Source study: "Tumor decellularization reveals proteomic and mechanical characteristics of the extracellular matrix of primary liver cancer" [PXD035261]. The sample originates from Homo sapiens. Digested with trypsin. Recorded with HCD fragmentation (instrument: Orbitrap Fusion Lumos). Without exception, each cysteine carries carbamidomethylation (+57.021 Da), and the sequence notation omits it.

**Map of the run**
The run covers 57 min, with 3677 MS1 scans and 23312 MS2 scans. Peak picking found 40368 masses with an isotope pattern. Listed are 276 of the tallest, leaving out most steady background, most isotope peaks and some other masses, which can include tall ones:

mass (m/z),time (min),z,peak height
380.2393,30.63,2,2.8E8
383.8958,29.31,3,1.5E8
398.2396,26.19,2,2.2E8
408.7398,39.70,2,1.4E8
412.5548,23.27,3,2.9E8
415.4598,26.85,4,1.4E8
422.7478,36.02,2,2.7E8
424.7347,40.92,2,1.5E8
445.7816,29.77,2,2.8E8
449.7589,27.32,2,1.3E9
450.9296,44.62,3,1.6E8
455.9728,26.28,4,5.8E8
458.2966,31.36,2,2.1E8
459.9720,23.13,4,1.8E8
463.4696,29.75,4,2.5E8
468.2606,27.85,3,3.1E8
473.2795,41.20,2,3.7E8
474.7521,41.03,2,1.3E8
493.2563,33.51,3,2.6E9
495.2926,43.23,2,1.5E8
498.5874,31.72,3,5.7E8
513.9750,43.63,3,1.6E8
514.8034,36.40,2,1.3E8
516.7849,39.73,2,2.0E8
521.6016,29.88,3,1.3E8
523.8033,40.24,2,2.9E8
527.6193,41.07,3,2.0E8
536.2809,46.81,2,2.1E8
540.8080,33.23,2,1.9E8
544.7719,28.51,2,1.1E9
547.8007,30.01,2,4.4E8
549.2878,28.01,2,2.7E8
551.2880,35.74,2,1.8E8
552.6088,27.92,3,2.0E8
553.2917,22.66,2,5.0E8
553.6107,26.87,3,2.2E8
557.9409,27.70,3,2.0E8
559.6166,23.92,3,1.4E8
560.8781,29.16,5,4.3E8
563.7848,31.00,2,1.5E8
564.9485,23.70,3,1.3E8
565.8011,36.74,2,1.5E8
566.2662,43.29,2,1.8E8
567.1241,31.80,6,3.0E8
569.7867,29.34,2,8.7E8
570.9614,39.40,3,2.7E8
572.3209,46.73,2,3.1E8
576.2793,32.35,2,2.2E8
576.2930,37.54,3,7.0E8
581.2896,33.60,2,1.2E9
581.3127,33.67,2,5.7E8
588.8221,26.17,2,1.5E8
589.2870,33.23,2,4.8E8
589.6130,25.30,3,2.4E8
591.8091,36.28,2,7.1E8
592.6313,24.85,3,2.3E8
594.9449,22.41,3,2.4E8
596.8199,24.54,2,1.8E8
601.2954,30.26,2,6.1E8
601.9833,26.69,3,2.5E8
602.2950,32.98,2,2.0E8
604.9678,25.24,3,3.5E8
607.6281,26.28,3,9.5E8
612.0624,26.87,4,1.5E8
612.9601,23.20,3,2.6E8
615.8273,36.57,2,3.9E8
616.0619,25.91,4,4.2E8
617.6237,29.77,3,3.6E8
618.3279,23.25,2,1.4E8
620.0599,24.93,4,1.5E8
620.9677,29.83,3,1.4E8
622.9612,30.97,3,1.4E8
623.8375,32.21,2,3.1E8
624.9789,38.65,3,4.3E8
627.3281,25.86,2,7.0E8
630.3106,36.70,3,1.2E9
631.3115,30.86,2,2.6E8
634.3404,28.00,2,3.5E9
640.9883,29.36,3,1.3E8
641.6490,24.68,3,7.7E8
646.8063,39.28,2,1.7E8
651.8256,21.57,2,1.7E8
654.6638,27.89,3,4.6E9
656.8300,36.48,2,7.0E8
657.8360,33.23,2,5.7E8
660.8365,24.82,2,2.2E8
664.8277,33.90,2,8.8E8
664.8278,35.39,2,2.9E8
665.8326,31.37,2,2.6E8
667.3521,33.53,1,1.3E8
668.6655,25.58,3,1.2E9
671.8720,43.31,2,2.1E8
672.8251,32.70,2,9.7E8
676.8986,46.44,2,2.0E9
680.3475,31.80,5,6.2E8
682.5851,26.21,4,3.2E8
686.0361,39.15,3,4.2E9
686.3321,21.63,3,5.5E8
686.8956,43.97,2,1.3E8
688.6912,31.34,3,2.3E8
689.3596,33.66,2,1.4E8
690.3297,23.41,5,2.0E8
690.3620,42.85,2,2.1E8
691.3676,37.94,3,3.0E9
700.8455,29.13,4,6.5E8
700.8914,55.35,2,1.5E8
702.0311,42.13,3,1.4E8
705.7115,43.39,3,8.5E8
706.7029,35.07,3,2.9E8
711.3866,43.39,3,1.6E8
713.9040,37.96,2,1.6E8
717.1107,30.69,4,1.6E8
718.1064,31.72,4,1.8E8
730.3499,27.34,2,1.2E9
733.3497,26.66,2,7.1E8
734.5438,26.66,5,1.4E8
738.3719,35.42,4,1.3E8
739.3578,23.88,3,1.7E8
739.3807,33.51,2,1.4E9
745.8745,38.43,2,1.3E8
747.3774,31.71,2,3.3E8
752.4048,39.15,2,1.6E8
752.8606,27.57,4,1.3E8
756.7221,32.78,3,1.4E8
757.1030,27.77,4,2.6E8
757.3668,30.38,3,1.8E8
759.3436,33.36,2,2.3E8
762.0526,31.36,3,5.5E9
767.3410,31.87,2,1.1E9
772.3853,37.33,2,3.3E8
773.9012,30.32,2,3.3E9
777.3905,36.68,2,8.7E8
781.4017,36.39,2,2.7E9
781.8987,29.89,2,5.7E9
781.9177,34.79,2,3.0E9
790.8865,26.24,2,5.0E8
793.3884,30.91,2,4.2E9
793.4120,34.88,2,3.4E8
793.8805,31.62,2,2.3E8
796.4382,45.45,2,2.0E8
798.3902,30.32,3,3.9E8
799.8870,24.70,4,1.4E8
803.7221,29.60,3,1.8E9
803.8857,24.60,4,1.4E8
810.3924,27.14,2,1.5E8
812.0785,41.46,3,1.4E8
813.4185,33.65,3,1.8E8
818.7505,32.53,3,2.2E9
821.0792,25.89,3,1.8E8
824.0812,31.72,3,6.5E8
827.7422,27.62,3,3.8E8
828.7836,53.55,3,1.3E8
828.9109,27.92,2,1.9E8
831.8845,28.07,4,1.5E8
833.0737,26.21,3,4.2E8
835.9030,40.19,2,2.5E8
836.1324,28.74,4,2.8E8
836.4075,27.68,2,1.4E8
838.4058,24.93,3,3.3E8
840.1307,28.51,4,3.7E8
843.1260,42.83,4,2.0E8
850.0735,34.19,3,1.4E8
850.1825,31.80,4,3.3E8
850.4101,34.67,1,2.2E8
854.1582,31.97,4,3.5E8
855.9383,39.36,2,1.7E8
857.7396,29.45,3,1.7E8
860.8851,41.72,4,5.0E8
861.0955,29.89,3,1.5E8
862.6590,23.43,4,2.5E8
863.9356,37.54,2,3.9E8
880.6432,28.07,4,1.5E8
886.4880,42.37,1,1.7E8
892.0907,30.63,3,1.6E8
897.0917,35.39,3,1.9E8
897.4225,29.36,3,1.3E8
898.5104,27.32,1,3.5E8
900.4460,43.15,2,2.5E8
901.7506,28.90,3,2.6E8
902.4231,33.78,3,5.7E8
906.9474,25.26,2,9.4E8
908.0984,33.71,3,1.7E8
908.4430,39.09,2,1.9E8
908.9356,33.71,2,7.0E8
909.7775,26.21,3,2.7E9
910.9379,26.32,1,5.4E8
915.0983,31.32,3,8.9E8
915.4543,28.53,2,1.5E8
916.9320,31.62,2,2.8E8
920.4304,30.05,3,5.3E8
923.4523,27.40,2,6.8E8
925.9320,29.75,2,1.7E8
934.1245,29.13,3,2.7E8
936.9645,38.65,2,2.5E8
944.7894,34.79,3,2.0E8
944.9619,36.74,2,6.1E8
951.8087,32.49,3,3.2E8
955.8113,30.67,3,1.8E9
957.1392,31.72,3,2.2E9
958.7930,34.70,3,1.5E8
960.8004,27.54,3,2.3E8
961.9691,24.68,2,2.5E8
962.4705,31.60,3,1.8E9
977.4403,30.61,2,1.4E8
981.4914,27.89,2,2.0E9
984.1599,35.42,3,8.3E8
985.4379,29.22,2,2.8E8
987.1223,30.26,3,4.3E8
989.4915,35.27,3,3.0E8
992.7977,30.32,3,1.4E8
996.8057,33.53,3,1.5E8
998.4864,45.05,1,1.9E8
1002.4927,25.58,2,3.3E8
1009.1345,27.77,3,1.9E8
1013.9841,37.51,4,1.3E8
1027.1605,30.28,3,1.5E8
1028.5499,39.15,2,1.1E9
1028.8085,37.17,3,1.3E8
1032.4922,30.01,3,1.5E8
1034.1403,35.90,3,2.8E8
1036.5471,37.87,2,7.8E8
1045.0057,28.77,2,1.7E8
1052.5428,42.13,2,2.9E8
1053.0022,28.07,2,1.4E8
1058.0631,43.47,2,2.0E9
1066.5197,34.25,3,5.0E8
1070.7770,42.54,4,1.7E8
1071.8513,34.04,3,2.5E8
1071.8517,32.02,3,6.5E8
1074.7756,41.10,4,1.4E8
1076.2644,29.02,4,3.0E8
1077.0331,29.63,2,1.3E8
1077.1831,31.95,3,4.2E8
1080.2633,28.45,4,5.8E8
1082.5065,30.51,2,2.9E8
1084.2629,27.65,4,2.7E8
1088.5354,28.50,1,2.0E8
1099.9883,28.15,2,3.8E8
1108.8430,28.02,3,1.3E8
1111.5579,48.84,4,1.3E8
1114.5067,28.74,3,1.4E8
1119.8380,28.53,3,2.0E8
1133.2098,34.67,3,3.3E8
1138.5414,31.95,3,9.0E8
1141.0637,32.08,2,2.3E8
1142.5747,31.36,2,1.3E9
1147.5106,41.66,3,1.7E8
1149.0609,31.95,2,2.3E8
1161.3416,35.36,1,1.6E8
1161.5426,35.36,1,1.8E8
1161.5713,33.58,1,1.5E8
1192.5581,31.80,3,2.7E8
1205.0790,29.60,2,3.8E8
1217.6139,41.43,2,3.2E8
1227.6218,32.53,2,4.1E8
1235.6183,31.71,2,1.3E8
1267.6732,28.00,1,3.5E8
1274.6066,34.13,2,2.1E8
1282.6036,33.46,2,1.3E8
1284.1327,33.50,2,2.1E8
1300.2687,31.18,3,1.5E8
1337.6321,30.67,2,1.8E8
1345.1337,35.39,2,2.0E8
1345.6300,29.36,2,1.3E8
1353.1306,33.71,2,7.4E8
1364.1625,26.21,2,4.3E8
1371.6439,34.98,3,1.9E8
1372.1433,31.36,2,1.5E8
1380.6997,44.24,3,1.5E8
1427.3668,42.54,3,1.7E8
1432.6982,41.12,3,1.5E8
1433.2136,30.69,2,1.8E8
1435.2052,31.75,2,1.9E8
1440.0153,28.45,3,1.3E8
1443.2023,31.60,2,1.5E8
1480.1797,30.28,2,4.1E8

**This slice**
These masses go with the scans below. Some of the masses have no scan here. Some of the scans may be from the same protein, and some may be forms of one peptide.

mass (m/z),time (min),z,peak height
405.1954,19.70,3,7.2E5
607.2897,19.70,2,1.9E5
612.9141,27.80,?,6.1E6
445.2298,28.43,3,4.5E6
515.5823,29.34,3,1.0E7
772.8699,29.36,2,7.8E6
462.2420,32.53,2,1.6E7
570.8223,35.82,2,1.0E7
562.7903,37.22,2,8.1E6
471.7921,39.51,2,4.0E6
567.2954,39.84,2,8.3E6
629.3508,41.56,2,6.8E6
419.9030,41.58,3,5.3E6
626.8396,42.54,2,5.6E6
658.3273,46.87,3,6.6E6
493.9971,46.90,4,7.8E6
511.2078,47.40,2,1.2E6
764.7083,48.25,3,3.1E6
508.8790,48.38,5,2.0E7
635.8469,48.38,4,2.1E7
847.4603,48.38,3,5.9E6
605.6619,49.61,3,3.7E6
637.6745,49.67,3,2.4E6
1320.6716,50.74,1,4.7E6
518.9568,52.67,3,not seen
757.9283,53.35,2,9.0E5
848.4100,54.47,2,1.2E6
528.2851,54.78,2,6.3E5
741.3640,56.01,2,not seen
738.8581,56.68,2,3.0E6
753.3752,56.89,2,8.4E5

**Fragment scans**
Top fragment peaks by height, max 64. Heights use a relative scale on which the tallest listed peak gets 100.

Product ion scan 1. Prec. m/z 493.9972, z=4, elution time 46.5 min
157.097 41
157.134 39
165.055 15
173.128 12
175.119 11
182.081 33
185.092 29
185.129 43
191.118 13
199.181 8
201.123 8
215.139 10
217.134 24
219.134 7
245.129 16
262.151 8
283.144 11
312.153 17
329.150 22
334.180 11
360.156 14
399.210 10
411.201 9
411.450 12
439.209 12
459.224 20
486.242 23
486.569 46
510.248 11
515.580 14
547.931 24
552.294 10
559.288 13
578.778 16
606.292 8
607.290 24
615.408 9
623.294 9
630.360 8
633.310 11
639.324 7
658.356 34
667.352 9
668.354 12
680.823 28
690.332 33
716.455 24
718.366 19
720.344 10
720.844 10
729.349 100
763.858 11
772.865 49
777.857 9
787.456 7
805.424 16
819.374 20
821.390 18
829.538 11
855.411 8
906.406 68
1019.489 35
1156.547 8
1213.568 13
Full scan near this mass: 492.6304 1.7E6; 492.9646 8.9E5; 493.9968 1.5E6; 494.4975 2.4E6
Fragment ions: y1 +R (175.12); y2 +S (262.15); y3 +H (399.21); y4 +S (486.24); y5 +F (633.31); y6 +G (690.33); y7 +E (819.37); y8 +S (906.41); y9 +L (1019.49); y9 2+ (510.25); y10 +H (1156.55); y10 2+ (578.78); y11 +G (1213.57); y11 2+ (607.29); y12 2+ +F (680.82); y13 2+ +P (729.35); y13 3+ (486.57); y14 2+ +S (772.87); y14 3+ (515.58); y15 2+ +P (821.39); y15 3+ (547.93); y15 4+ (411.20); b2 +LA (185.13); y13-H2O 2+ (720.34); y14-H2O 2+ (763.86); a2 (157.13); internal PS-CO (157.10); internal LS-CO (173.13); internal PS (185.09); internal LS (201.12); internal FP-CO (217.13); internal FP (245.13); internal PFGH (439.21); internal PFGHL (552.29); internal PSPFGH (623.29); internal PFGHLS (639.32); y15 4+ isotope (411.45); y13-H2O 2+ isotope (720.84)
Best match: LAFPSPFGHLSEGFSHSR
ID confidence: 99%
From: Sequestosome-1 (SQSTM1, Q13501)

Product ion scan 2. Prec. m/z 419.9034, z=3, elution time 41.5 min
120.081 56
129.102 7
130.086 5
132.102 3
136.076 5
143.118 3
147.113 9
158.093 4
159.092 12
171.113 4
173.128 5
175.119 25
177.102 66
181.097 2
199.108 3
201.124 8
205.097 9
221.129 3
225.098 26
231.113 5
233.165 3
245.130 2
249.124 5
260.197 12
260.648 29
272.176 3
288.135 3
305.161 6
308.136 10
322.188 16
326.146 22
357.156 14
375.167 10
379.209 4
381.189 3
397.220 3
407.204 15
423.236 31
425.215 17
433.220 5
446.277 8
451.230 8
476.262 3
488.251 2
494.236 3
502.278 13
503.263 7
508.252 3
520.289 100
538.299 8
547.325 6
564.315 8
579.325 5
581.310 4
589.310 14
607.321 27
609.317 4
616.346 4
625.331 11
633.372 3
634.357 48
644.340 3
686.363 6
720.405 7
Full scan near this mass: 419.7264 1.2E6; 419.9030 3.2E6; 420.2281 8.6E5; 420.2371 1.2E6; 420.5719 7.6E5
Fragment ions: y1 +R (175.12); y2 +F (322.19); y3 +T (423.24); y4 +P (520.29); y4 2+ (260.65); y5 +L (633.37); y6 +S (720.41); b2 +SH (225.10); b3 +T (326.15); b4 +V (425.22); b5 +I (538.30); b6 +S (625.33); y1-NH3 (158.09); y2-NH3 (305.16); y4-H2O (502.28); y4-NH3 (503.26); y5-NH3 (616.35); b3-H2O (308.14); b4-H2O (407.20); b6-H2O (607.32); a4 (397.22); internal PT-CO (171.11); internal TV-CO (173.13); internal PT-H2O (181.10); internal PT (199.11); internal TV (201.12); internal TF-CO (221.13); internal TF-H2O (231.11); internal TF (249.12); Imm-F (120.08)
Best match: SHTVISLPTFR
ID confidence: 99%
From: Fibulin-1 (FBLN1, P23142)

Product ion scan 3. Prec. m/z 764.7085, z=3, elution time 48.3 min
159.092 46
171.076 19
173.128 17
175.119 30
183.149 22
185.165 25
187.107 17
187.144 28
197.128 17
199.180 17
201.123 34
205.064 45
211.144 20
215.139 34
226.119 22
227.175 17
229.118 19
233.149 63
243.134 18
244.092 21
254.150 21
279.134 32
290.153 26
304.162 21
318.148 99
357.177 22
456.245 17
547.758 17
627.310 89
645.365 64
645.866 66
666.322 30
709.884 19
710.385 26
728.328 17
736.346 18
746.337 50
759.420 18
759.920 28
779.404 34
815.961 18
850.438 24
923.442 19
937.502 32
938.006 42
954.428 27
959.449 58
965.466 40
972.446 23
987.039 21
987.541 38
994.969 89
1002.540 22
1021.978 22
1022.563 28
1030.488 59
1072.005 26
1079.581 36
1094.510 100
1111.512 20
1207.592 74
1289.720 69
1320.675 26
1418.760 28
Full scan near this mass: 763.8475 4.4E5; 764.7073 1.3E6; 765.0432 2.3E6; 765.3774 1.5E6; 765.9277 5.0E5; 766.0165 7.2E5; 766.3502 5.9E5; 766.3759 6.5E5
Fragment ions: y2 +TI (233.15); y10 (972.45); b6 (666.32); b7 +L (779.40); b8 +A (850.44); b9 +D (965.47); b10 +E (1094.51); b10 2+ (547.76); b11 +L (1207.59); b12 +I (1320.68); b18 2+ (959.45); b19 2+ +A (994.97); b20 2+ +A (1030.49); y2-H2O (215.14); y10-H2O (954.43); b20-NH3 2+ (1021.98); b21-H2O 2+ (1072.01); a2 (187.11)
Best match: VDTVNHLADELINSGHSDAATI
ID confidence: 90%
From: Spectrin beta chain, non-erythrocytic 1 (SPTBN1, Q01082)

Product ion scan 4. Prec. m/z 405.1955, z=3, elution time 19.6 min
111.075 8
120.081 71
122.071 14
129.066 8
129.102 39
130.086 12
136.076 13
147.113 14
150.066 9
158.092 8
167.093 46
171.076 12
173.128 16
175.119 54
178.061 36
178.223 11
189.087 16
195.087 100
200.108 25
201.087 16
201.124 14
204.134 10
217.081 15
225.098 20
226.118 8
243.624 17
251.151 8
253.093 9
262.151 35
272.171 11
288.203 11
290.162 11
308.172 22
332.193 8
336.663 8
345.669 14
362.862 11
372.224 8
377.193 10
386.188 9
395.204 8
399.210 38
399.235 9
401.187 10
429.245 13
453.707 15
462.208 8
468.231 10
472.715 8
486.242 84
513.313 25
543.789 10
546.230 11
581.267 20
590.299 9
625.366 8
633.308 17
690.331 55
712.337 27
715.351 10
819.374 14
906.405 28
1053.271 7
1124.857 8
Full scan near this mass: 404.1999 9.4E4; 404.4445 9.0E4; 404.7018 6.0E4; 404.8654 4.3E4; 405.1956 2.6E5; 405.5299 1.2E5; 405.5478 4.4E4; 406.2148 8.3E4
Compared with scan 1, this peptide measures about 759.40 Da lighter. Shared peaks include scan 1's y1, y2, y3, y4, y5, y6, y7 and y8.
Fragment ions: y1 +R (175.12); y2 +S (262.15); y3 +H (399.21); y3 2+ (200.11); y4 +S (486.24); y4 2+ (243.62); y5 +F (633.31); y6 +G (690.33); y6 2+ (345.67); y7 +E (819.37); y8 +S (906.41); y8 2+ (453.71); y10 3+ +HL (386.19); b2 +GH (195.09); b3 +L (308.17); b4 +S (395.20); b6 +EG (581.27); y1-NH3 (158.09); y4-H2O (468.23); y6-H2O 2+ (336.66); y7-H2O 2+ (401.19); b3-H2O (290.16); b4-H2O (377.19); a2 (167.09); internal LS-CO (173.13); internal SE-CO (189.09); internal LS (201.12); internal SE (217.08); internal SH (225.10); internal HL (251.15); Imm-F (120.08)
Best match: GHLSEGFSHSR
ID confidence: 99%
From: Sequestosome-1 (SQSTM1, Q13501)

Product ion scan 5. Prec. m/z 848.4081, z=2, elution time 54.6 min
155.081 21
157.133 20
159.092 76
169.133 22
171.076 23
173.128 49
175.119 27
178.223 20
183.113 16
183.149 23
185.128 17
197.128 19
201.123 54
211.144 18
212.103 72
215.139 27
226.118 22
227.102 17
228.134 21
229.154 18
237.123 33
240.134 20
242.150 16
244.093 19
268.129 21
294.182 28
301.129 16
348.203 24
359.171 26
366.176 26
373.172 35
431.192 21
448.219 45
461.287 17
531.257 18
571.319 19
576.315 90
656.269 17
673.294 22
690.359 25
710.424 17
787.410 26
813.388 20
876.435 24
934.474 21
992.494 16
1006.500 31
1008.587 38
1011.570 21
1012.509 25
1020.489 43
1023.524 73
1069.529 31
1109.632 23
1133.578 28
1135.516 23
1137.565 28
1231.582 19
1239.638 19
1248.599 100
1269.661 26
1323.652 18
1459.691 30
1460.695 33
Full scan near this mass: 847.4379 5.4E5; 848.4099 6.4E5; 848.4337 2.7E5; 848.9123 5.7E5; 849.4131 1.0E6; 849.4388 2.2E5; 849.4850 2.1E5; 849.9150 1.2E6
Fragment ions: y2 +FA (237.12); y4 +PN (448.22); y7 +HID (813.39); y9 +PL (1023.52); y10 +N (1137.57); y11 +W (1323.65); b2 +LS (201.12); b4 +GD (373.17); b6 +WN (673.29); b9 +PLH (1020.49); b10 +I (1133.58); b11 +D (1248.60); b13 +PN (1459.69); y4-NH3 (431.19); y9-NH3 (1006.50); b2-H2O (183.11); b3-H2O (240.13); b6-NH3 (656.27); b11-NH3 (1231.58); a2 (173.13); a9 (992.49); internal PL-CO (183.15); internal PL (211.14); internal NP (212.10); internal WN (301.13); internal PLH (348.20); internal PNF (359.17); internal HID (366.18); internal PLHI (461.29); internal PLHID (576.32); Imm-W (159.09); b13 isotope (1460.70)
Best match: LSGDWNPLHIDPNFA
ID confidence: 99%
From: Peroxisomal multifunctional enzyme type 2 (HSD17B4, P51659)

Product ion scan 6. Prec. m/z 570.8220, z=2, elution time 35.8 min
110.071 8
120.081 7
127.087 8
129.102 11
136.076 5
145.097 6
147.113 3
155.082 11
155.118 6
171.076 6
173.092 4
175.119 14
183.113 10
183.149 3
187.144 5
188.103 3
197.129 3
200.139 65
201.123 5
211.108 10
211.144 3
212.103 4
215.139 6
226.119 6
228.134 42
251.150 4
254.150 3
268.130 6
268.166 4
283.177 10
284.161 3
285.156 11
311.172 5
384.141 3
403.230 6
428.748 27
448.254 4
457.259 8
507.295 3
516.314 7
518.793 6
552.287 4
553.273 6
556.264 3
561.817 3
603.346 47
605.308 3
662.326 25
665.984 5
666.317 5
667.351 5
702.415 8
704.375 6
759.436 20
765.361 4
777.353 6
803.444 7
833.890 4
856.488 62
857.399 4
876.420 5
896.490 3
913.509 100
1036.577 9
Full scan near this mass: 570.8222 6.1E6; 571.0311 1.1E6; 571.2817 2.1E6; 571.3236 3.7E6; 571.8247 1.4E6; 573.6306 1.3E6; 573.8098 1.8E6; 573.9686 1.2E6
Fragment ions: y1 +R (175.12); y3 +VE (403.23); y4 +I (516.31); y5 +S (603.35); y6 +V (702.42); y7 +G (759.44); y8 +P (856.49); y8 2+ (428.75); y9 +G (913.51); y9 2+ (457.26); b2 +NL (228.13); b3 +G (285.16); y9-NH3 (896.49); y9-H2O 2+ (448.25); b2-NH3 (211.11); b3-NH3 (268.13); a2 (200.14); precursor-H2O 2+ (561.82); internal GP-CO (127.09); internal GP (155.08); internal SI-H2O (183.11); internal SI (201.12); internal GPG (212.10); internal PGV (254.15); internal LGP (268.17); internal GPGV (311.17)
Best match: NLGPGVSIVER
ID confidence: 99%
From: Laminin subunit beta-1 (LAMB1, P07942)

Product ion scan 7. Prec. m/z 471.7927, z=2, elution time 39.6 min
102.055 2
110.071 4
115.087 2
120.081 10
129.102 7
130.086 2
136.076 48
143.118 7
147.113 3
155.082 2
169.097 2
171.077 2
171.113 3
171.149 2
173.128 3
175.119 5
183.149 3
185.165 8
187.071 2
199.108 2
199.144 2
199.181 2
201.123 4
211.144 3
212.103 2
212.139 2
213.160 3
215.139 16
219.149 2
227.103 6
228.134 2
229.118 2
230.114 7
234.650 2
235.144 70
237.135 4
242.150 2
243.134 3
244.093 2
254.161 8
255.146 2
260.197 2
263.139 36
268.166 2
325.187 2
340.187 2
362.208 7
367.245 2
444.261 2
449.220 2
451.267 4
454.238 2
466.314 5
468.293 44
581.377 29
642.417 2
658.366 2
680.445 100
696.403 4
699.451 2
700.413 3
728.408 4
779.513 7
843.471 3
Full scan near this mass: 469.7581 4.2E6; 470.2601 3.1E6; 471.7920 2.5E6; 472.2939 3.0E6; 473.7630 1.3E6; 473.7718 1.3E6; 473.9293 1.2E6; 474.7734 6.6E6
Fragment ions: y2 +PV (215.14); y4 +PR (468.29); y4 2+ (234.65); y5 +L (581.38); y6 +V (680.45); y7 +V (779.51); b2 +YV (263.14); b3 +V (362.21); y4-NH3 (451.27); a2 (235.14); internal VV-CO (171.15); internal LP-CO (183.15); internal VL-CO (185.17); internal VV (199.14); internal LP (211.14); internal VL (213.16); internal PR (254.16); internal LPR (367.25); internal VLPR (466.31); Imm-Y (136.08)
Best match: YVVLPRPV
ID confidence: 98%
From: Laminin subunit beta-1 (LAMB1, P07942)

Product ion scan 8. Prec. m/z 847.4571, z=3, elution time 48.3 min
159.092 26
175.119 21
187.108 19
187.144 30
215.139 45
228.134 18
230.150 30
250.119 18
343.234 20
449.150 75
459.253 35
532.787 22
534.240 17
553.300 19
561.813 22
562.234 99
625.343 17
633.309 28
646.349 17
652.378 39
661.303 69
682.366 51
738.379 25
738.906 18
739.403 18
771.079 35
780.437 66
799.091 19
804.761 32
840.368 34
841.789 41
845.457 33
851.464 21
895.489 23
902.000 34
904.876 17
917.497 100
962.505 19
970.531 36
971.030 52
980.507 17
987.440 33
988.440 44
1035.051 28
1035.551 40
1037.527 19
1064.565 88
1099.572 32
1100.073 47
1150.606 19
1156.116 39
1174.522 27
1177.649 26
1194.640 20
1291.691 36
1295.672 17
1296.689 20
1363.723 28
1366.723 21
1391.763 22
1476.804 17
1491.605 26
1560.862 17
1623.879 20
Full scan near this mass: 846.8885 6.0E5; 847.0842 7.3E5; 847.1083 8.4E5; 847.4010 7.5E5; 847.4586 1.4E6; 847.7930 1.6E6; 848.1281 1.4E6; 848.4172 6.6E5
Fragment ions: y5 (652.38); y6 +Q (780.44); y7 +H (917.50); y7 2+ (459.25); y8 +F (1064.57); y8 2+ (532.79); y9 +I (1177.65); y10 +N (1291.69); y10 2+ (646.35); y13 +GIV (1560.86); y14 2+ +E (845.46); y15 2+ +L (902.00); y16 2+ +H (970.53); y17 2+ +E (1035.05); y18 2+ +E (1099.57); y19 2+ +L (1156.12); y19 3+ (771.08); b2 +TK (230.15); b3 +L (343.23); b6 +EEH (738.38); b7 +L (851.46); b8 +E (980.51); b9 +G (1037.53); b10 +I (1150.61); b11 2+ +V (625.34); b12 +N (1363.72); b12 2+ (682.37); b13 +I (1476.80); b13 2+ (738.91); b14 +F (1623.88); precursor-NH3 3+ (841.79); internal SV (187.11); internal NI (228.13); b13 2+ isotope (739.40); y16 2+ isotope (971.03); y17 2+ isotope (1035.55); y18 2+ isotope (1100.07)
Best match: TKLEEHLEGIVNIFHQYSVRK
ID confidence: 99%
From: Protein S100-A12 (S100A12, P80511)

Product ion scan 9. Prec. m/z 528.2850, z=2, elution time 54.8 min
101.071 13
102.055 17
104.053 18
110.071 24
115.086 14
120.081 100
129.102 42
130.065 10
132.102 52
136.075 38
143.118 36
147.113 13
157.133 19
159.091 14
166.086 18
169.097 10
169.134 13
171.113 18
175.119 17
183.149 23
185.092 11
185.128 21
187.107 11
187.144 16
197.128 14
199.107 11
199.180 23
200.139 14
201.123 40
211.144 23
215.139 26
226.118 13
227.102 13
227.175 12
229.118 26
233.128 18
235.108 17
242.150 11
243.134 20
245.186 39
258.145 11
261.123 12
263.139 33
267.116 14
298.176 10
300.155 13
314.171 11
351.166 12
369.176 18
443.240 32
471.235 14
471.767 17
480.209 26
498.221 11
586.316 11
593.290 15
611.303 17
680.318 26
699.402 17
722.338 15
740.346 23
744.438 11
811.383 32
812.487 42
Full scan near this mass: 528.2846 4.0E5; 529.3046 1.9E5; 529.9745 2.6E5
Fragment ions: y1 +L (132.10); y2 +L (245.19); b2 +EP (227.10); b4 +AA (369.18); b5 +E (498.22); b6 +I (611.30); b7 +E (740.35); b8 +A (811.38); y2-H2O (227.18); b4-H2O (351.17); b5-H2O (480.21); b6-H2O (593.29); b7-H2O (722.34); a1 (102.06); a2 (199.11); internal AEI (314.17)
Best match: EPAAEIEALL
ID confidence: 99%
From: Secernin-1 (SCRN1, Q12765)

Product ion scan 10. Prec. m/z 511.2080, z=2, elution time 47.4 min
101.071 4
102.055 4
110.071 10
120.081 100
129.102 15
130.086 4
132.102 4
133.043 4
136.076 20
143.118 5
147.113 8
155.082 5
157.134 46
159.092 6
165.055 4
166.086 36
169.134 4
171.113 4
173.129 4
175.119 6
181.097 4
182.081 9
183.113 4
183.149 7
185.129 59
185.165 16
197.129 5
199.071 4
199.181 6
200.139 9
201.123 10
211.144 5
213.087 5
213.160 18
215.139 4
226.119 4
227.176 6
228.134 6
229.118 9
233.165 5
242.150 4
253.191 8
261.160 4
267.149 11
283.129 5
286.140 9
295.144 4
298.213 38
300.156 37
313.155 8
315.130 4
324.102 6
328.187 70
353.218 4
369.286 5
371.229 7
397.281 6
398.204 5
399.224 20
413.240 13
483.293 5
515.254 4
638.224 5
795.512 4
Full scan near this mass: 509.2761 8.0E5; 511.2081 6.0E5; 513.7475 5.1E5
Fragment ions: y1 +F (166.09); y2 +F (313.16); b2 +YC (324.10); b5 +AQD (638.22); y2-H2O (295.14); internal AQD (315.13); Imm-Q (101.07); Imm-F (120.08); Imm-C(cam) (133.04); Imm-Y (136.08)
Best match: YCAQDAFF
ID confidence: 50%
From: Delta(3,5)-Delta(2,4)-dienoyl-CoA isomerase, mitochondrial (ECH1, Q13011), if the peptide is right

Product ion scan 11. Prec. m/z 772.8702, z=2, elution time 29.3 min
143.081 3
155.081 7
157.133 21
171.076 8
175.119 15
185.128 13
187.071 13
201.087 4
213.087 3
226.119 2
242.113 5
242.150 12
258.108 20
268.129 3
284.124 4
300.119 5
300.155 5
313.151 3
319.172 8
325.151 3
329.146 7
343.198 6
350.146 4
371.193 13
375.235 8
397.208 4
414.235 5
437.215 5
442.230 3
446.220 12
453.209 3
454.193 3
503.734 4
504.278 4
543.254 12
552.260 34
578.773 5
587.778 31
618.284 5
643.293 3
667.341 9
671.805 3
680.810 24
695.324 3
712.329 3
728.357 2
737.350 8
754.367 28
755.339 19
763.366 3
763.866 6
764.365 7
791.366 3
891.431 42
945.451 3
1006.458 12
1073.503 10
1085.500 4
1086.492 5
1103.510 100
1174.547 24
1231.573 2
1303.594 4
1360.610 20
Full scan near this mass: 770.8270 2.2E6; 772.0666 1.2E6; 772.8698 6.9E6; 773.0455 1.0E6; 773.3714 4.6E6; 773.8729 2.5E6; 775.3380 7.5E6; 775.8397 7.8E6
Fragment ions: y1 +R (175.12); y3 +SL (375.24); y4 +E (504.28); y5 +Y (667.34); y6 +S (754.37); y7 +H (891.43); y7 2+ (446.22); y8 +D (1006.46); y8 2+ (503.73); y9 +P (1103.51); y9 2+ (552.26); y10 +A (1174.55); y10 2+ (587.78); y11 +E (1303.59); y12 +G (1360.61); y12 2+ (680.81); y13 2+ +L (737.35); b2 +AL (185.13); b3 +G (242.15); b4 +E (371.19); b5 +A (442.23); b8 +PDH (791.37); y7-H2O 2+ (437.22); y9-H2O (1085.50); y9-NH3 (1086.49); y9-H2O 2+ (543.25); y10-H2O 2+ (578.77); y11-H2O 2+ (643.29); y12-H2O 2+ (671.81); a2 (157.13); a4 (343.20); a5 (414.24); precursor-H2O 2+ (763.87); internal GE (187.07); internal EA (201.09); internal PD (213.09); internal GEA (258.11); internal APD (284.12); internal LGE (300.16); internal PDH (350.15); precursor-H2O 2+ isotope (764.37)
Best match: ALGEAPDHSYESLR
ID confidence: 99%
From: Delta(3,5)-Delta(2,4)-dienoyl-CoA isomerase, mitochondrial (ECH1, Q13011)

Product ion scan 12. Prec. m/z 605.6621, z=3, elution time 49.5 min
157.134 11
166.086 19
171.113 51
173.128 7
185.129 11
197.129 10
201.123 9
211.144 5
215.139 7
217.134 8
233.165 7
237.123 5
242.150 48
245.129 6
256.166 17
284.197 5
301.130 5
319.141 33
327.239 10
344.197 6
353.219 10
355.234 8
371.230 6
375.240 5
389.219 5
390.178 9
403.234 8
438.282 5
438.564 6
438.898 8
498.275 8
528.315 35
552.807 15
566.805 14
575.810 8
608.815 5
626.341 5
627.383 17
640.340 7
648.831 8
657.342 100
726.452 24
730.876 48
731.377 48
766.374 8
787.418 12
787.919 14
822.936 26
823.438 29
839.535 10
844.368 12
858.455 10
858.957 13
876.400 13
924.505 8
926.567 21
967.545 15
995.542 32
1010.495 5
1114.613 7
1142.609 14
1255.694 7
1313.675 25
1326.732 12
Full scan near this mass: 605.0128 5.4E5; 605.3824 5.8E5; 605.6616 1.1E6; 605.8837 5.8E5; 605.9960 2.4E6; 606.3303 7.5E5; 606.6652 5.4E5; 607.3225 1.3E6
Fragment ions: y2 +HY (319.14); y3 +A (390.18); y8 (876.40); y11 2+ +ALR (608.82); y12 +P (1313.68); y12 2+ (657.34); y13 2+ +F (730.88); y14 2+ +L (787.42); y15 2+ +A (822.94); y16 2+ +A (858.46); b2 +VA (171.11); b3 +A (242.15); b4 +L (355.23); y2-H2O (301.13); y12-NH3 2+ (648.83); a4 (327.24); internal AL-CO (157.13); internal AL (185.13); internal FP-CO (217.13); internal FP (245.13); internal AAL (256.17); internal AALF (403.23); internal PALR (438.28); y13 2+ isotope (731.38); y14 2+ isotope (787.92); y15 2+ isotope (823.44); y16 2+ isotope (858.96)
Best match: VAALFPALRPGGFQAHY
ID confidence: 99%
From: Sequestosome-1 (SQSTM1, Q13501)

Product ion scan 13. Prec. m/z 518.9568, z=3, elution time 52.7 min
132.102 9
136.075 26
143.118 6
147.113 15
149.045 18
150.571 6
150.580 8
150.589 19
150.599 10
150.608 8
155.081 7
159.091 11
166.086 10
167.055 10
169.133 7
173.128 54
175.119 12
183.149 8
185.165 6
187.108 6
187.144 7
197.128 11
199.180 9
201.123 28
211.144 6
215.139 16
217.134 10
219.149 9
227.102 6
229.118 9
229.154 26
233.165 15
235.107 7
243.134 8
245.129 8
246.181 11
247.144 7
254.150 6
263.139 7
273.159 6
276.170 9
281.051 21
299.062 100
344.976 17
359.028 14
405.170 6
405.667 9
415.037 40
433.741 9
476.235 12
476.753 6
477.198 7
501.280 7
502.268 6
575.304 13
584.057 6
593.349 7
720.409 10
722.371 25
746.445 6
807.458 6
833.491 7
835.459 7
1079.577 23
Fragment ions: y1 +K (147.11); y2 +V (246.18); y4 +DD (476.24); y5 +V (575.30); y6 +F (722.37); y7 +I (835.46); y9 +PF (1079.58); b2 +SI (201.12); b6 (720.41); b7 +I (833.49); y2-NH3 (229.15); a2 (173.13); internal FVDD (477.20)
Best match: SIFKPFIFVDDVK
ID confidence: 99%
From: Secernin-1 (SCRN1, Q12765)

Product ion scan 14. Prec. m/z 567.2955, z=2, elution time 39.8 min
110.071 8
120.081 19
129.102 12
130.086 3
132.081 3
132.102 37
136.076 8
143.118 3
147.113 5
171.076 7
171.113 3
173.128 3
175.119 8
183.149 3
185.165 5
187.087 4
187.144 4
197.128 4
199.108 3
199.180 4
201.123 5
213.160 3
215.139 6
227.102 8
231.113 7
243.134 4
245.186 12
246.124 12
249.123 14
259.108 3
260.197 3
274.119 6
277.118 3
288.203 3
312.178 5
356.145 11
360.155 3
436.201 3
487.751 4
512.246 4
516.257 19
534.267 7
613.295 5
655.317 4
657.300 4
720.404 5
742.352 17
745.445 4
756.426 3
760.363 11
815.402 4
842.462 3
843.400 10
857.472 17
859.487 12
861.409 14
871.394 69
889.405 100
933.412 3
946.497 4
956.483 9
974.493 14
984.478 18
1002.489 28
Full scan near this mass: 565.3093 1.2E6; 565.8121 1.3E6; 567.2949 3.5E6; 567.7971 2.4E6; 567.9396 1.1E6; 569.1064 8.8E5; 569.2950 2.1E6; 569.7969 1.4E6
Fragment ions: y1 +I (132.10); y2 +I (245.19); y6 (756.43); y7 +T (857.47); b2 +EF (277.12); b4 +TR (534.27); b6 +PE (760.36); b7 +E (889.41); b8 +I (1002.49); b2-H2O (259.11); b3-H2O (360.16); b4-H2O (516.26); b6-H2O (742.35); b7-H2O (871.39); b7-H2O 2+ (436.20); b8-H2O (984.48); a2 (249.12); a7 (861.41); a8 (974.49); internal PE-CO (199.11); internal EI-CO (215.14); internal PE (227.10); internal EI (243.13); internal PEE (356.15); internal RPEE (512.25); Imm-F (120.08)
Best match: EFTRPEEII
ID confidence: 99%
From: Fibulin-1 (FBLN1, P23142)

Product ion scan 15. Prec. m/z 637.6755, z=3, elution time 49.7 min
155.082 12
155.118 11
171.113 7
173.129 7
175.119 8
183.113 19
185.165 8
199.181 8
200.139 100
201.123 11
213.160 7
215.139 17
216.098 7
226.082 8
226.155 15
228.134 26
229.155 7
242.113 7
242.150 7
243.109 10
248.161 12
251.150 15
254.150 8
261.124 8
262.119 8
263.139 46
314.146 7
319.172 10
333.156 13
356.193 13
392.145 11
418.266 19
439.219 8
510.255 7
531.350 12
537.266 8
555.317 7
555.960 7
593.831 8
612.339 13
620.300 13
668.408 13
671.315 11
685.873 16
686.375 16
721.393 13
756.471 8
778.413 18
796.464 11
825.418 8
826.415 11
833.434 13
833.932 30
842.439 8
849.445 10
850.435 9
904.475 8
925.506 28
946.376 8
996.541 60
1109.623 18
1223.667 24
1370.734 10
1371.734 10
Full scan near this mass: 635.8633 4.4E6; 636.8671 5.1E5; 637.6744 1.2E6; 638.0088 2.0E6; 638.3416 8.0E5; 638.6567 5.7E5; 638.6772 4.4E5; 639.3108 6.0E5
Fragment ions: y2 +TK (248.16); y4 +GL (418.27); y5 +L (531.35); y6 +H (668.41); y7 +Q (796.46); y8 +E (925.51); y9 +A (996.54); y10 +L (1109.62); y10 2+ (555.32); y11 +N (1223.67); y11 2+ (612.34); y12 +F (1370.73); y12 2+ (685.87); y13 2+ +A (721.39); y14 2+ +N (778.41); y15 2+ +Q (842.44); b2 +NL (228.13); b3 +Q (356.19); y4-NH3 2+ (201.12); y15-H2O 2+ (833.43); y15-NH3 2+ (833.93); b6-NH3 (671.32); a2 (200.14); internal LG (171.11); internal LT (215.14); internal LQ (242.15); internal QN (243.11); internal HL (251.15); internal FN (262.12); internal QNA (314.15); internal NAF (333.16); y12 2+ isotope (686.38); y12 isotope (1371.73)
Best match: NLQNAFNLAEQHLGLTK
ID confidence: 99%
From: Spectrin beta chain, non-erythrocytic 1 (SPTBN1, Q01082)

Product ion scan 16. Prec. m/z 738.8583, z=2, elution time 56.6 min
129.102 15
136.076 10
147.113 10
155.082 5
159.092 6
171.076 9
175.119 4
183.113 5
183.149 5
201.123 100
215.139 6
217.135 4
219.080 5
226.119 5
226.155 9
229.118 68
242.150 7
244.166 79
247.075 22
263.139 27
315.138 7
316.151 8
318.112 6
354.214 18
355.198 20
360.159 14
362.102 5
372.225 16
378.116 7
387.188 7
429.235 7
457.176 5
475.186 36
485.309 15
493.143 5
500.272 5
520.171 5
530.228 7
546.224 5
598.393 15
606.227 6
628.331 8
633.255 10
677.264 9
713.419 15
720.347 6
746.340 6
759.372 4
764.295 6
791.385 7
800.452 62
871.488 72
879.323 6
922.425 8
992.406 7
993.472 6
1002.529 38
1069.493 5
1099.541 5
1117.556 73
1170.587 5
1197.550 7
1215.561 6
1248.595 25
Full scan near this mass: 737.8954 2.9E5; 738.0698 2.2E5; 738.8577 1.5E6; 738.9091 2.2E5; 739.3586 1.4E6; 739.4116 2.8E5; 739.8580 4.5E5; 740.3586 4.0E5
Fragment ions: y1 +K (147.11); y2 +P (244.17); y3 +Q (372.23); y4 +L (485.31); y5 +I (598.39); y6 +D (713.42); y7 +S (800.45); y8 +A (871.49); y9 +M (1002.53); y10 +D (1117.56); y11 +M (1248.60); b2 +DL (229.12); b3 +M (360.16); b4 +D (475.19); b5 +M (606.23); b6 +A (677.26); b7 +S (764.30); b8 +D (879.32); b9 +I (992.41); y1-H2O (129.10); y2-H2O (226.16); y3-H2O (354.21); y3-NH3 (355.20); y10-H2O (1099.54); b4-H2O (457.18); a2 (201.12); internal MD-CO (219.08); internal QP (226.12); internal LQ (242.15); internal MD (247.08); internal SDI (316.15); internal DMA (318.11); internal MDM (378.12); internal ASDI (387.19); internal SDIL (429.24)
Best match: DLMDMASDILQPK
ID confidence: 99%
From: Delta(3,5)-Delta(2,4)-dienoyl-CoA isomerase, mitochondrial (ECH1, Q13011)

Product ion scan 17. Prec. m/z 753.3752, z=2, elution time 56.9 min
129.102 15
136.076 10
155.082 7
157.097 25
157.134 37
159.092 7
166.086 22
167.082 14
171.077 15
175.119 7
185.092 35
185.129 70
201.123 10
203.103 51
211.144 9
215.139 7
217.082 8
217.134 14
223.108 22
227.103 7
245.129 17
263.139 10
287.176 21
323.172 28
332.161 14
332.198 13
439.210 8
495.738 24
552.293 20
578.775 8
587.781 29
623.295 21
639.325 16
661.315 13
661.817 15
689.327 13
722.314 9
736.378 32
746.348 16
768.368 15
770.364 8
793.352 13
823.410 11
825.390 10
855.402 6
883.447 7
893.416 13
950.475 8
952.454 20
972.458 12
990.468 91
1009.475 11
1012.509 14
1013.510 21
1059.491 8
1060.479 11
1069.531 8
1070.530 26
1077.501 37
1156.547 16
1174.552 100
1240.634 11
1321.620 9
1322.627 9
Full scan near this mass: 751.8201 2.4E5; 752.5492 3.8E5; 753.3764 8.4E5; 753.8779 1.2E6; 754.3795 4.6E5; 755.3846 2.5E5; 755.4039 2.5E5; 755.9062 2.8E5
Compared with scan 1, this peptide measures about 467.22 Da lighter. The peaks in common include that scan's b2. Moved by the same mass, divided by the ion's charge: scan 1's y5 to 166.09 (y1 here), y6 to 223.11 (y2 here), y10 to 689.33 (y6 here), y11 to 746.35 (y7 here), y13 2+ to 495.74 (y9 2+ here).
Fragment ions: y1 +F (166.09); y2 +G (223.11); y6 (689.33); y7 +G (746.35); y8 +F (893.42); y9 +P (990.47); y9 2+ (495.74); y10 +S (1077.50); y11 +P (1174.55); y11 2+ (587.78); y12 +F (1321.62); y12 2+ (661.32); b2 +LA (185.13); b3 +F (332.20); y9-H2O (972.46); y10-H2O (1059.49); y11-H2O (1156.55); y11-H2O 2+ (578.78); a2 (157.13); internal PS-CO (157.10); internal PS-H2O (167.08); internal PS (185.09); internal LS (201.12); internal SE (217.08); internal FP-CO (217.13); internal FP (245.13); internal FPS (332.16); internal PFGH (439.21); internal PFGHL (552.29); internal PSPFGH (623.30); internal PFGHLS (639.33); y12 2+ isotope (661.82); y12 isotope (1322.63)
Best match: LAFPSPFGHLSEGF
ID confidence: 99%
From: Sequestosome-1 (SQSTM1, Q13501)

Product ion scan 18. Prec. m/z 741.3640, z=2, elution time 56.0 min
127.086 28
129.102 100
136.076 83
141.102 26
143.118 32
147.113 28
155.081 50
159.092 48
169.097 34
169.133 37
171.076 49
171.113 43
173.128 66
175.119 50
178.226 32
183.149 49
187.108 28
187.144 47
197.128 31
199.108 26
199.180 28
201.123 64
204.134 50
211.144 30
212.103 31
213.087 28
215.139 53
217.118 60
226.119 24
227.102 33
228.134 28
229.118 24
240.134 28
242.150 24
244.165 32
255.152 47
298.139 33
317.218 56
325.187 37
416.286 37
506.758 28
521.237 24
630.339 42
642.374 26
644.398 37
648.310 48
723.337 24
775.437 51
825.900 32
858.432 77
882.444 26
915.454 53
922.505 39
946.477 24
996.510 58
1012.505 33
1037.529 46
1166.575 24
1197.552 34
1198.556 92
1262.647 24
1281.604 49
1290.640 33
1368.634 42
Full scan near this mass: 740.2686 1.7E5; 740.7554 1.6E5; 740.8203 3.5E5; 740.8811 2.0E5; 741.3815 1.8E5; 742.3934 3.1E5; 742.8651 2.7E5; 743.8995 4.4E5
Fragment ions: y1 +K (147.11); y2 +G (204.13); y3 +L (317.22); y4 +V (416.29); y6 +EV (644.40); y7 +M (775.44); y8 +F (922.51); y9 +D (1037.53); y10 +E (1166.58); y11 +D (1281.60); y12 +S (1368.63); b2 +LS (201.12); y1-H2O (129.10); y2-NH3 (187.11); b3-H2O (298.14); a2 (173.13)
Best match: LSDEDFMEVVLGK
ID confidence: 99%
From: Peroxisomal multifunctional enzyme type 2 (HSD17B4, P51659)

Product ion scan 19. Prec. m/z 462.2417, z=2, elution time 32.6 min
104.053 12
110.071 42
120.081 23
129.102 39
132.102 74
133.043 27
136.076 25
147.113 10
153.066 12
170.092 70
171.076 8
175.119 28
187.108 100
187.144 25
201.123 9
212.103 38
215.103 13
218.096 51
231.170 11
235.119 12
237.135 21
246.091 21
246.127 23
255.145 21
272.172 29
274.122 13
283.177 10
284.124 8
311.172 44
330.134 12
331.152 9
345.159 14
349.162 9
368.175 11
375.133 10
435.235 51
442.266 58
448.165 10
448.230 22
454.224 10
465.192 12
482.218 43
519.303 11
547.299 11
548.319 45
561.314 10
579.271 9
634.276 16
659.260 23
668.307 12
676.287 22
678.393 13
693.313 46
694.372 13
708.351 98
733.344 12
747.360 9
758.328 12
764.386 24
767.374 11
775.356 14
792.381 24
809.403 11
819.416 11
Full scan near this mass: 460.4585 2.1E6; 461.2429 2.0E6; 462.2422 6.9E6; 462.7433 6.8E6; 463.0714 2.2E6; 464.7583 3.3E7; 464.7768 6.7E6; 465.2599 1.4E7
Fragment ions: y1 +I (132.10); y2 +V (231.17); y4 +PN (442.27); y6 +VH (678.39); b2 +NM (246.09); b3 +V (345.16); b4 +H (482.22); b5 +P (579.27); b6 +N (693.31); b7 +V (792.38); b4-NH3 (465.19); b6-NH3 (676.29); b7-NH3 (775.36); a2 (218.10); a4 (454.22); a7 (764.39); internal PNV (311.17); internal HPN (349.16); internal MVH (368.18); internal VHPN (448.23); Imm-M (104.05); Imm-H (110.07)
Best match: NMVHPNVI
ID confidence: 99%
From: Sequestosome-1 (SQSTM1, Q13501)

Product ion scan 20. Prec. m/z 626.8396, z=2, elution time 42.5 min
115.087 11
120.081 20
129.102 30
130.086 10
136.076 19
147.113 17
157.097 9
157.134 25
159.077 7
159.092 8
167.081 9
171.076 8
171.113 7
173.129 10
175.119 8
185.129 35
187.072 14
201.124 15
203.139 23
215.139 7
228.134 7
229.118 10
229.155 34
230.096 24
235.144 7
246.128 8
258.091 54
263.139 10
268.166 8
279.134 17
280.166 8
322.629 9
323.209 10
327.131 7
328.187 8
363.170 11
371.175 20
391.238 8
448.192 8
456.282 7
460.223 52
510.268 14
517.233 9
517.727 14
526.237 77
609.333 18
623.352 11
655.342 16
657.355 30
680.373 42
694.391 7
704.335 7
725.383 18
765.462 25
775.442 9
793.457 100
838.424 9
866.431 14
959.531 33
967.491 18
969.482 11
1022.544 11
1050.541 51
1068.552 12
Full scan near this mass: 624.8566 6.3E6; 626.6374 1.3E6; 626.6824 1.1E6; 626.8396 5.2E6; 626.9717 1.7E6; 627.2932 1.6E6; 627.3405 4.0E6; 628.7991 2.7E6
Fragment ions: y2 +LA (203.14); y3 +C (363.17); y4 +P (460.22); y9 (969.48); y10 +V (1068.55); b2 +LA (185.13); b6 (623.35); b7 +G (680.37); b8 +L (793.46); b10 +PC (1050.54); b8-H2O (775.44); a2 (157.13); a8 (765.46); a10 (1022.54); internal GLP (268.17); internal LPC (371.18)
Best match: LAVTTHGLPCLA
ID confidence: 99%
From: Prothrombin (F2, P00734)

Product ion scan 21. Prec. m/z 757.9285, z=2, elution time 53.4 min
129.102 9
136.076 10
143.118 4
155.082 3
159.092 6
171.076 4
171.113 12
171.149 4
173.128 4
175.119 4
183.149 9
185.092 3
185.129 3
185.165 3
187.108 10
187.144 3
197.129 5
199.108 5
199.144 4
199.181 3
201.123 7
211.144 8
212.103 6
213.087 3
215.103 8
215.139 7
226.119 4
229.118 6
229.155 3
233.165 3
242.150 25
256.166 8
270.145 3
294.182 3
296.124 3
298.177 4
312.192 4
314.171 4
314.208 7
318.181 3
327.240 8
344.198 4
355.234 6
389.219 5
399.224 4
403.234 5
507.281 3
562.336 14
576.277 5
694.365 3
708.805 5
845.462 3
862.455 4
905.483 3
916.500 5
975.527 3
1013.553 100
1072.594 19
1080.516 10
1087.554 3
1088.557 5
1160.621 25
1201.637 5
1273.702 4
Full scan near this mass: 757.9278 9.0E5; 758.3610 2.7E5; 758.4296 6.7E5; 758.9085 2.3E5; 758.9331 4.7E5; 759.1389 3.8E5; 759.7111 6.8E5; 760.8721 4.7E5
Relative to scan 12, this peptide measures about 300.12 Da lighter. Recurring here: scan 12's b2, b3 and b4. Shifted by that mass, divided by the ion's charge: scan 12's y8 to 576.28 (y6 here), y12 to 1013.55 (y10 here), y12 2+ to 507.28 (y10 2+ here).
Fragment ions: y6 (576.28); y8 +LR (845.46); y9 +A (916.50); y10 +P (1013.55); y10 2+ (507.28); y11 +F (1160.62); y12 +L (1273.70); b2 +VA (171.11); b3 +A (242.15); b4 +L (355.23); a2 (143.12); a4 (327.24); internal PGG (212.10); internal AAL (256.17); internal AALF (403.23)
Best match: VAALFPALRPGGFQA
ID confidence: 99%
From: Sequestosome-1 (SQSTM1, Q13501)

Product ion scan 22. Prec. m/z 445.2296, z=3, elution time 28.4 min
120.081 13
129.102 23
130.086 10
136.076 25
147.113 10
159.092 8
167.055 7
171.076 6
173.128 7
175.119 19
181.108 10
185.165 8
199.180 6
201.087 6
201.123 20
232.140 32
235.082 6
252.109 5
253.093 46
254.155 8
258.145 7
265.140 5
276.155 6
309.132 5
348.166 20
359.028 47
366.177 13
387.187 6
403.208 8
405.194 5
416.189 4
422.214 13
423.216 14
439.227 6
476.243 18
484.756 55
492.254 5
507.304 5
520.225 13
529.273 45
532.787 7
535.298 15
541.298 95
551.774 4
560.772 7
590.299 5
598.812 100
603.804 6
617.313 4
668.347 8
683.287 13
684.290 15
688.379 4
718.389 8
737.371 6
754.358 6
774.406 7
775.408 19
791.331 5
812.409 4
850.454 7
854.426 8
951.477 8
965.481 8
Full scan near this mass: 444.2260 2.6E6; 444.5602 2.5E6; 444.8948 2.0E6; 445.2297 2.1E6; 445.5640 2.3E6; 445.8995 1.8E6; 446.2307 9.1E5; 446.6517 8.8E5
Fragment ions: y1 +R (175.12); y2 +G (232.14); y5 +PAE (529.27); y5 2+ (265.14); y8 2+ +PWR (484.76); y9 2+ +L (541.30); y10 2+ +D (598.81); b2 +HD (253.09); b3 +L (366.18); b6 2+ +PWR (403.21); b9 2+ +PAE (551.77); y6-NH3 (668.35); y7-NH3 (854.43); y8-NH3 (951.48); y8-NH3 2+ (476.24); y9-NH3 2+ (532.79); y10-NH3 2+ (590.30); b2-H2O (235.08); b3-H2O (348.17); precursor-H2O 3+ (439.23); internal AE (201.09); internal PWRPAE (737.37); Imm-W (159.09)
Best match: HDLPWRPAEGR
ID confidence: 99%
From: Laminin subunit beta-1 (LAMB1, P07942)

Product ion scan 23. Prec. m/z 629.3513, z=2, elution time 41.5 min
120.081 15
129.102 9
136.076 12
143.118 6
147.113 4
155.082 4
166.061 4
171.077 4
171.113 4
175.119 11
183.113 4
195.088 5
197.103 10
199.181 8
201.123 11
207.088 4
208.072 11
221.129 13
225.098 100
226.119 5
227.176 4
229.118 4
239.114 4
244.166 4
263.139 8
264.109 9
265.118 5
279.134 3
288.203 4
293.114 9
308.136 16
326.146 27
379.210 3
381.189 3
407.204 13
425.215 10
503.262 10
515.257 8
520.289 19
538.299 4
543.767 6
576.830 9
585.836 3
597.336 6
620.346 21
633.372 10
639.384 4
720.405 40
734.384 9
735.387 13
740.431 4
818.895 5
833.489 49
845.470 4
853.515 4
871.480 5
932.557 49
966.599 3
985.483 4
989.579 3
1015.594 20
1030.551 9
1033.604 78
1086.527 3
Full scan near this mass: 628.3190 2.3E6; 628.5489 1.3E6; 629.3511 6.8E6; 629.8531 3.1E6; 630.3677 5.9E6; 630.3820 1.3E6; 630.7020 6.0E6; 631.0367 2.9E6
The same neutral mass as scan 2, in a different charge state and at about the same time. Shared peaks include that scan's b2, b3, b4, b5, y1, y4, y5 and y6.
Fragment ions: y1 +R (175.12); y4 +PTF (520.29); y5 +L (633.37); y6 +S (720.41); y7 +I (833.49); y8 +V (932.56); y9 +T (1033.60); y10 2+ +H (585.84); b2 +SH (225.10); b3 +T (326.15); b4 +V (425.22); b5 +I (538.30); y4-NH3 (503.26); y9-H2O (1015.59); y10-H2O 2+ (576.83); b2-H2O (207.09); b3-H2O (308.14); b4-H2O (407.20); a2 (197.10); precursor-H2O 2+ (620.35); internal TV-H2O (183.11); internal TV (201.12); internal HT (239.11); Imm-F (120.08)
Best match: SHTVISLPTFR
ID confidence: 99%
From: Fibulin-1 (FBLN1, P23142)

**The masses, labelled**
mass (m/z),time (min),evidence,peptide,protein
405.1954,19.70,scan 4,GHLSEGFSHSR,SQSTM1
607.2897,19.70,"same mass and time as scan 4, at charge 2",GHLSEGFSHSR,SQSTM1
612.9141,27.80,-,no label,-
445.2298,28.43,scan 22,HDLPWRPAEGR,LAMB1
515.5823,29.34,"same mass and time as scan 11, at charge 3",ALGEAPDHSYESLR,ECH1
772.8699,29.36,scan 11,ALGEAPDHSYESLR,ECH1
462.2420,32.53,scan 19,NMVHPNVI,SQSTM1
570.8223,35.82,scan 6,NLGPGVSIVER,LAMB1
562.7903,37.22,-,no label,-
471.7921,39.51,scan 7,YVVLPRPV,LAMB1
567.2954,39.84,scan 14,EFTRPEEII,FBLN1
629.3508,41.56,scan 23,SHTVISLPTFR,FBLN1
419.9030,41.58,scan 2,SHTVISLPTFR,FBLN1
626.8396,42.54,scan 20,LAVTTHGLPCLA,F2
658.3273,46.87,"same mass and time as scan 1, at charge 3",LAFPSPFGHLSEGFSHSR,SQSTM1
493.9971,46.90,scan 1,LAFPSPFGHLSEGFSHSR,SQSTM1
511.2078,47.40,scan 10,YCAQDAFF (only a guess),"ECH1, if the peptide is right"
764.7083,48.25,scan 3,VDTVNHLADELINSGHSDAATI,SPTBN1
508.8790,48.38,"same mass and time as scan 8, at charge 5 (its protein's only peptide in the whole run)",TKLEEHLEGIVNIFHQYSVRK,S100A12 (rests on one peptide)
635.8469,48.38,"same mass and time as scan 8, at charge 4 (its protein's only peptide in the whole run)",TKLEEHLEGIVNIFHQYSVRK,S100A12 (rests on one peptide)
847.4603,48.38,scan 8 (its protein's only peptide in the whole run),TKLEEHLEGIVNIFHQYSVRK,S100A12 (rests on one peptide)
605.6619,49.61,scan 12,VAALFPALRPGGFQAHY,SQSTM1
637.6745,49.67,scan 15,NLQNAFNLAEQHLGLTK,SPTBN1
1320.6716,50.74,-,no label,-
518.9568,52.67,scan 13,SIFKPFIFVDDVK,SCRN1
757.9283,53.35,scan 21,VAALFPALRPGGFQA,SQSTM1
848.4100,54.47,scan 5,LSGDWNPLHIDPNFA,HSD17B4
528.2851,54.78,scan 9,EPAAEIEALL,SCRN1
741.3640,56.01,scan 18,LSDEDFMEVVLGK,HSD17B4
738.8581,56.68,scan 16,DLMDMASDILQPK,ECH1
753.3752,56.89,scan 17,LAFPSPFGHLSEGF,SQSTM1

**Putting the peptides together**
- Scans 1, 4, 12, 17, 19 and 21: 6 peptides of Sequestosome-1 (SQSTM1, Q13501). These scans cover residues 51-67, 120-127 and 166-183 of its 440 residues.
- Scans 2, 14 and 23: 2 peptides of Fibulin-1 (FBLN1, P23142). These scans cover residues 597-616 of its 703 residues.
- Scans 3 and 15: 2 peptides of Spectrin beta chain, non-erythrocytic 1 (SPTBN1, Q01082). These scans cover residues 233-249 and 1755-1776 of its 2364 residues.
- Scans 5 and 18: 2 peptides of Peroxisomal multifunctional enzyme type 2 (HSD17B4, P51659). These scans cover residues 507-521 and 690-702 of its 736 residues.
- Scans 6, 7 and 22: 3 peptides of Laminin subunit beta-1 (LAMB1, P07942). These scans cover residues 317-327, 563-573 and 663-670 of its 1786 residues.
- Scans 9 and 13: 2 peptides of Secernin-1 (SCRN1, Q12765). These scans cover residues 99-108 and 303-315 of its 414 residues.
- Scans 11 and 16: 2 peptides of Delta(3,5)-Delta(2,4)-dienoyl-CoA isomerase, mitochondrial (ECH1, Q13011). These scans cover residues 46-59 and 119-131 of its 328 residues. Scan 10 may belong here too.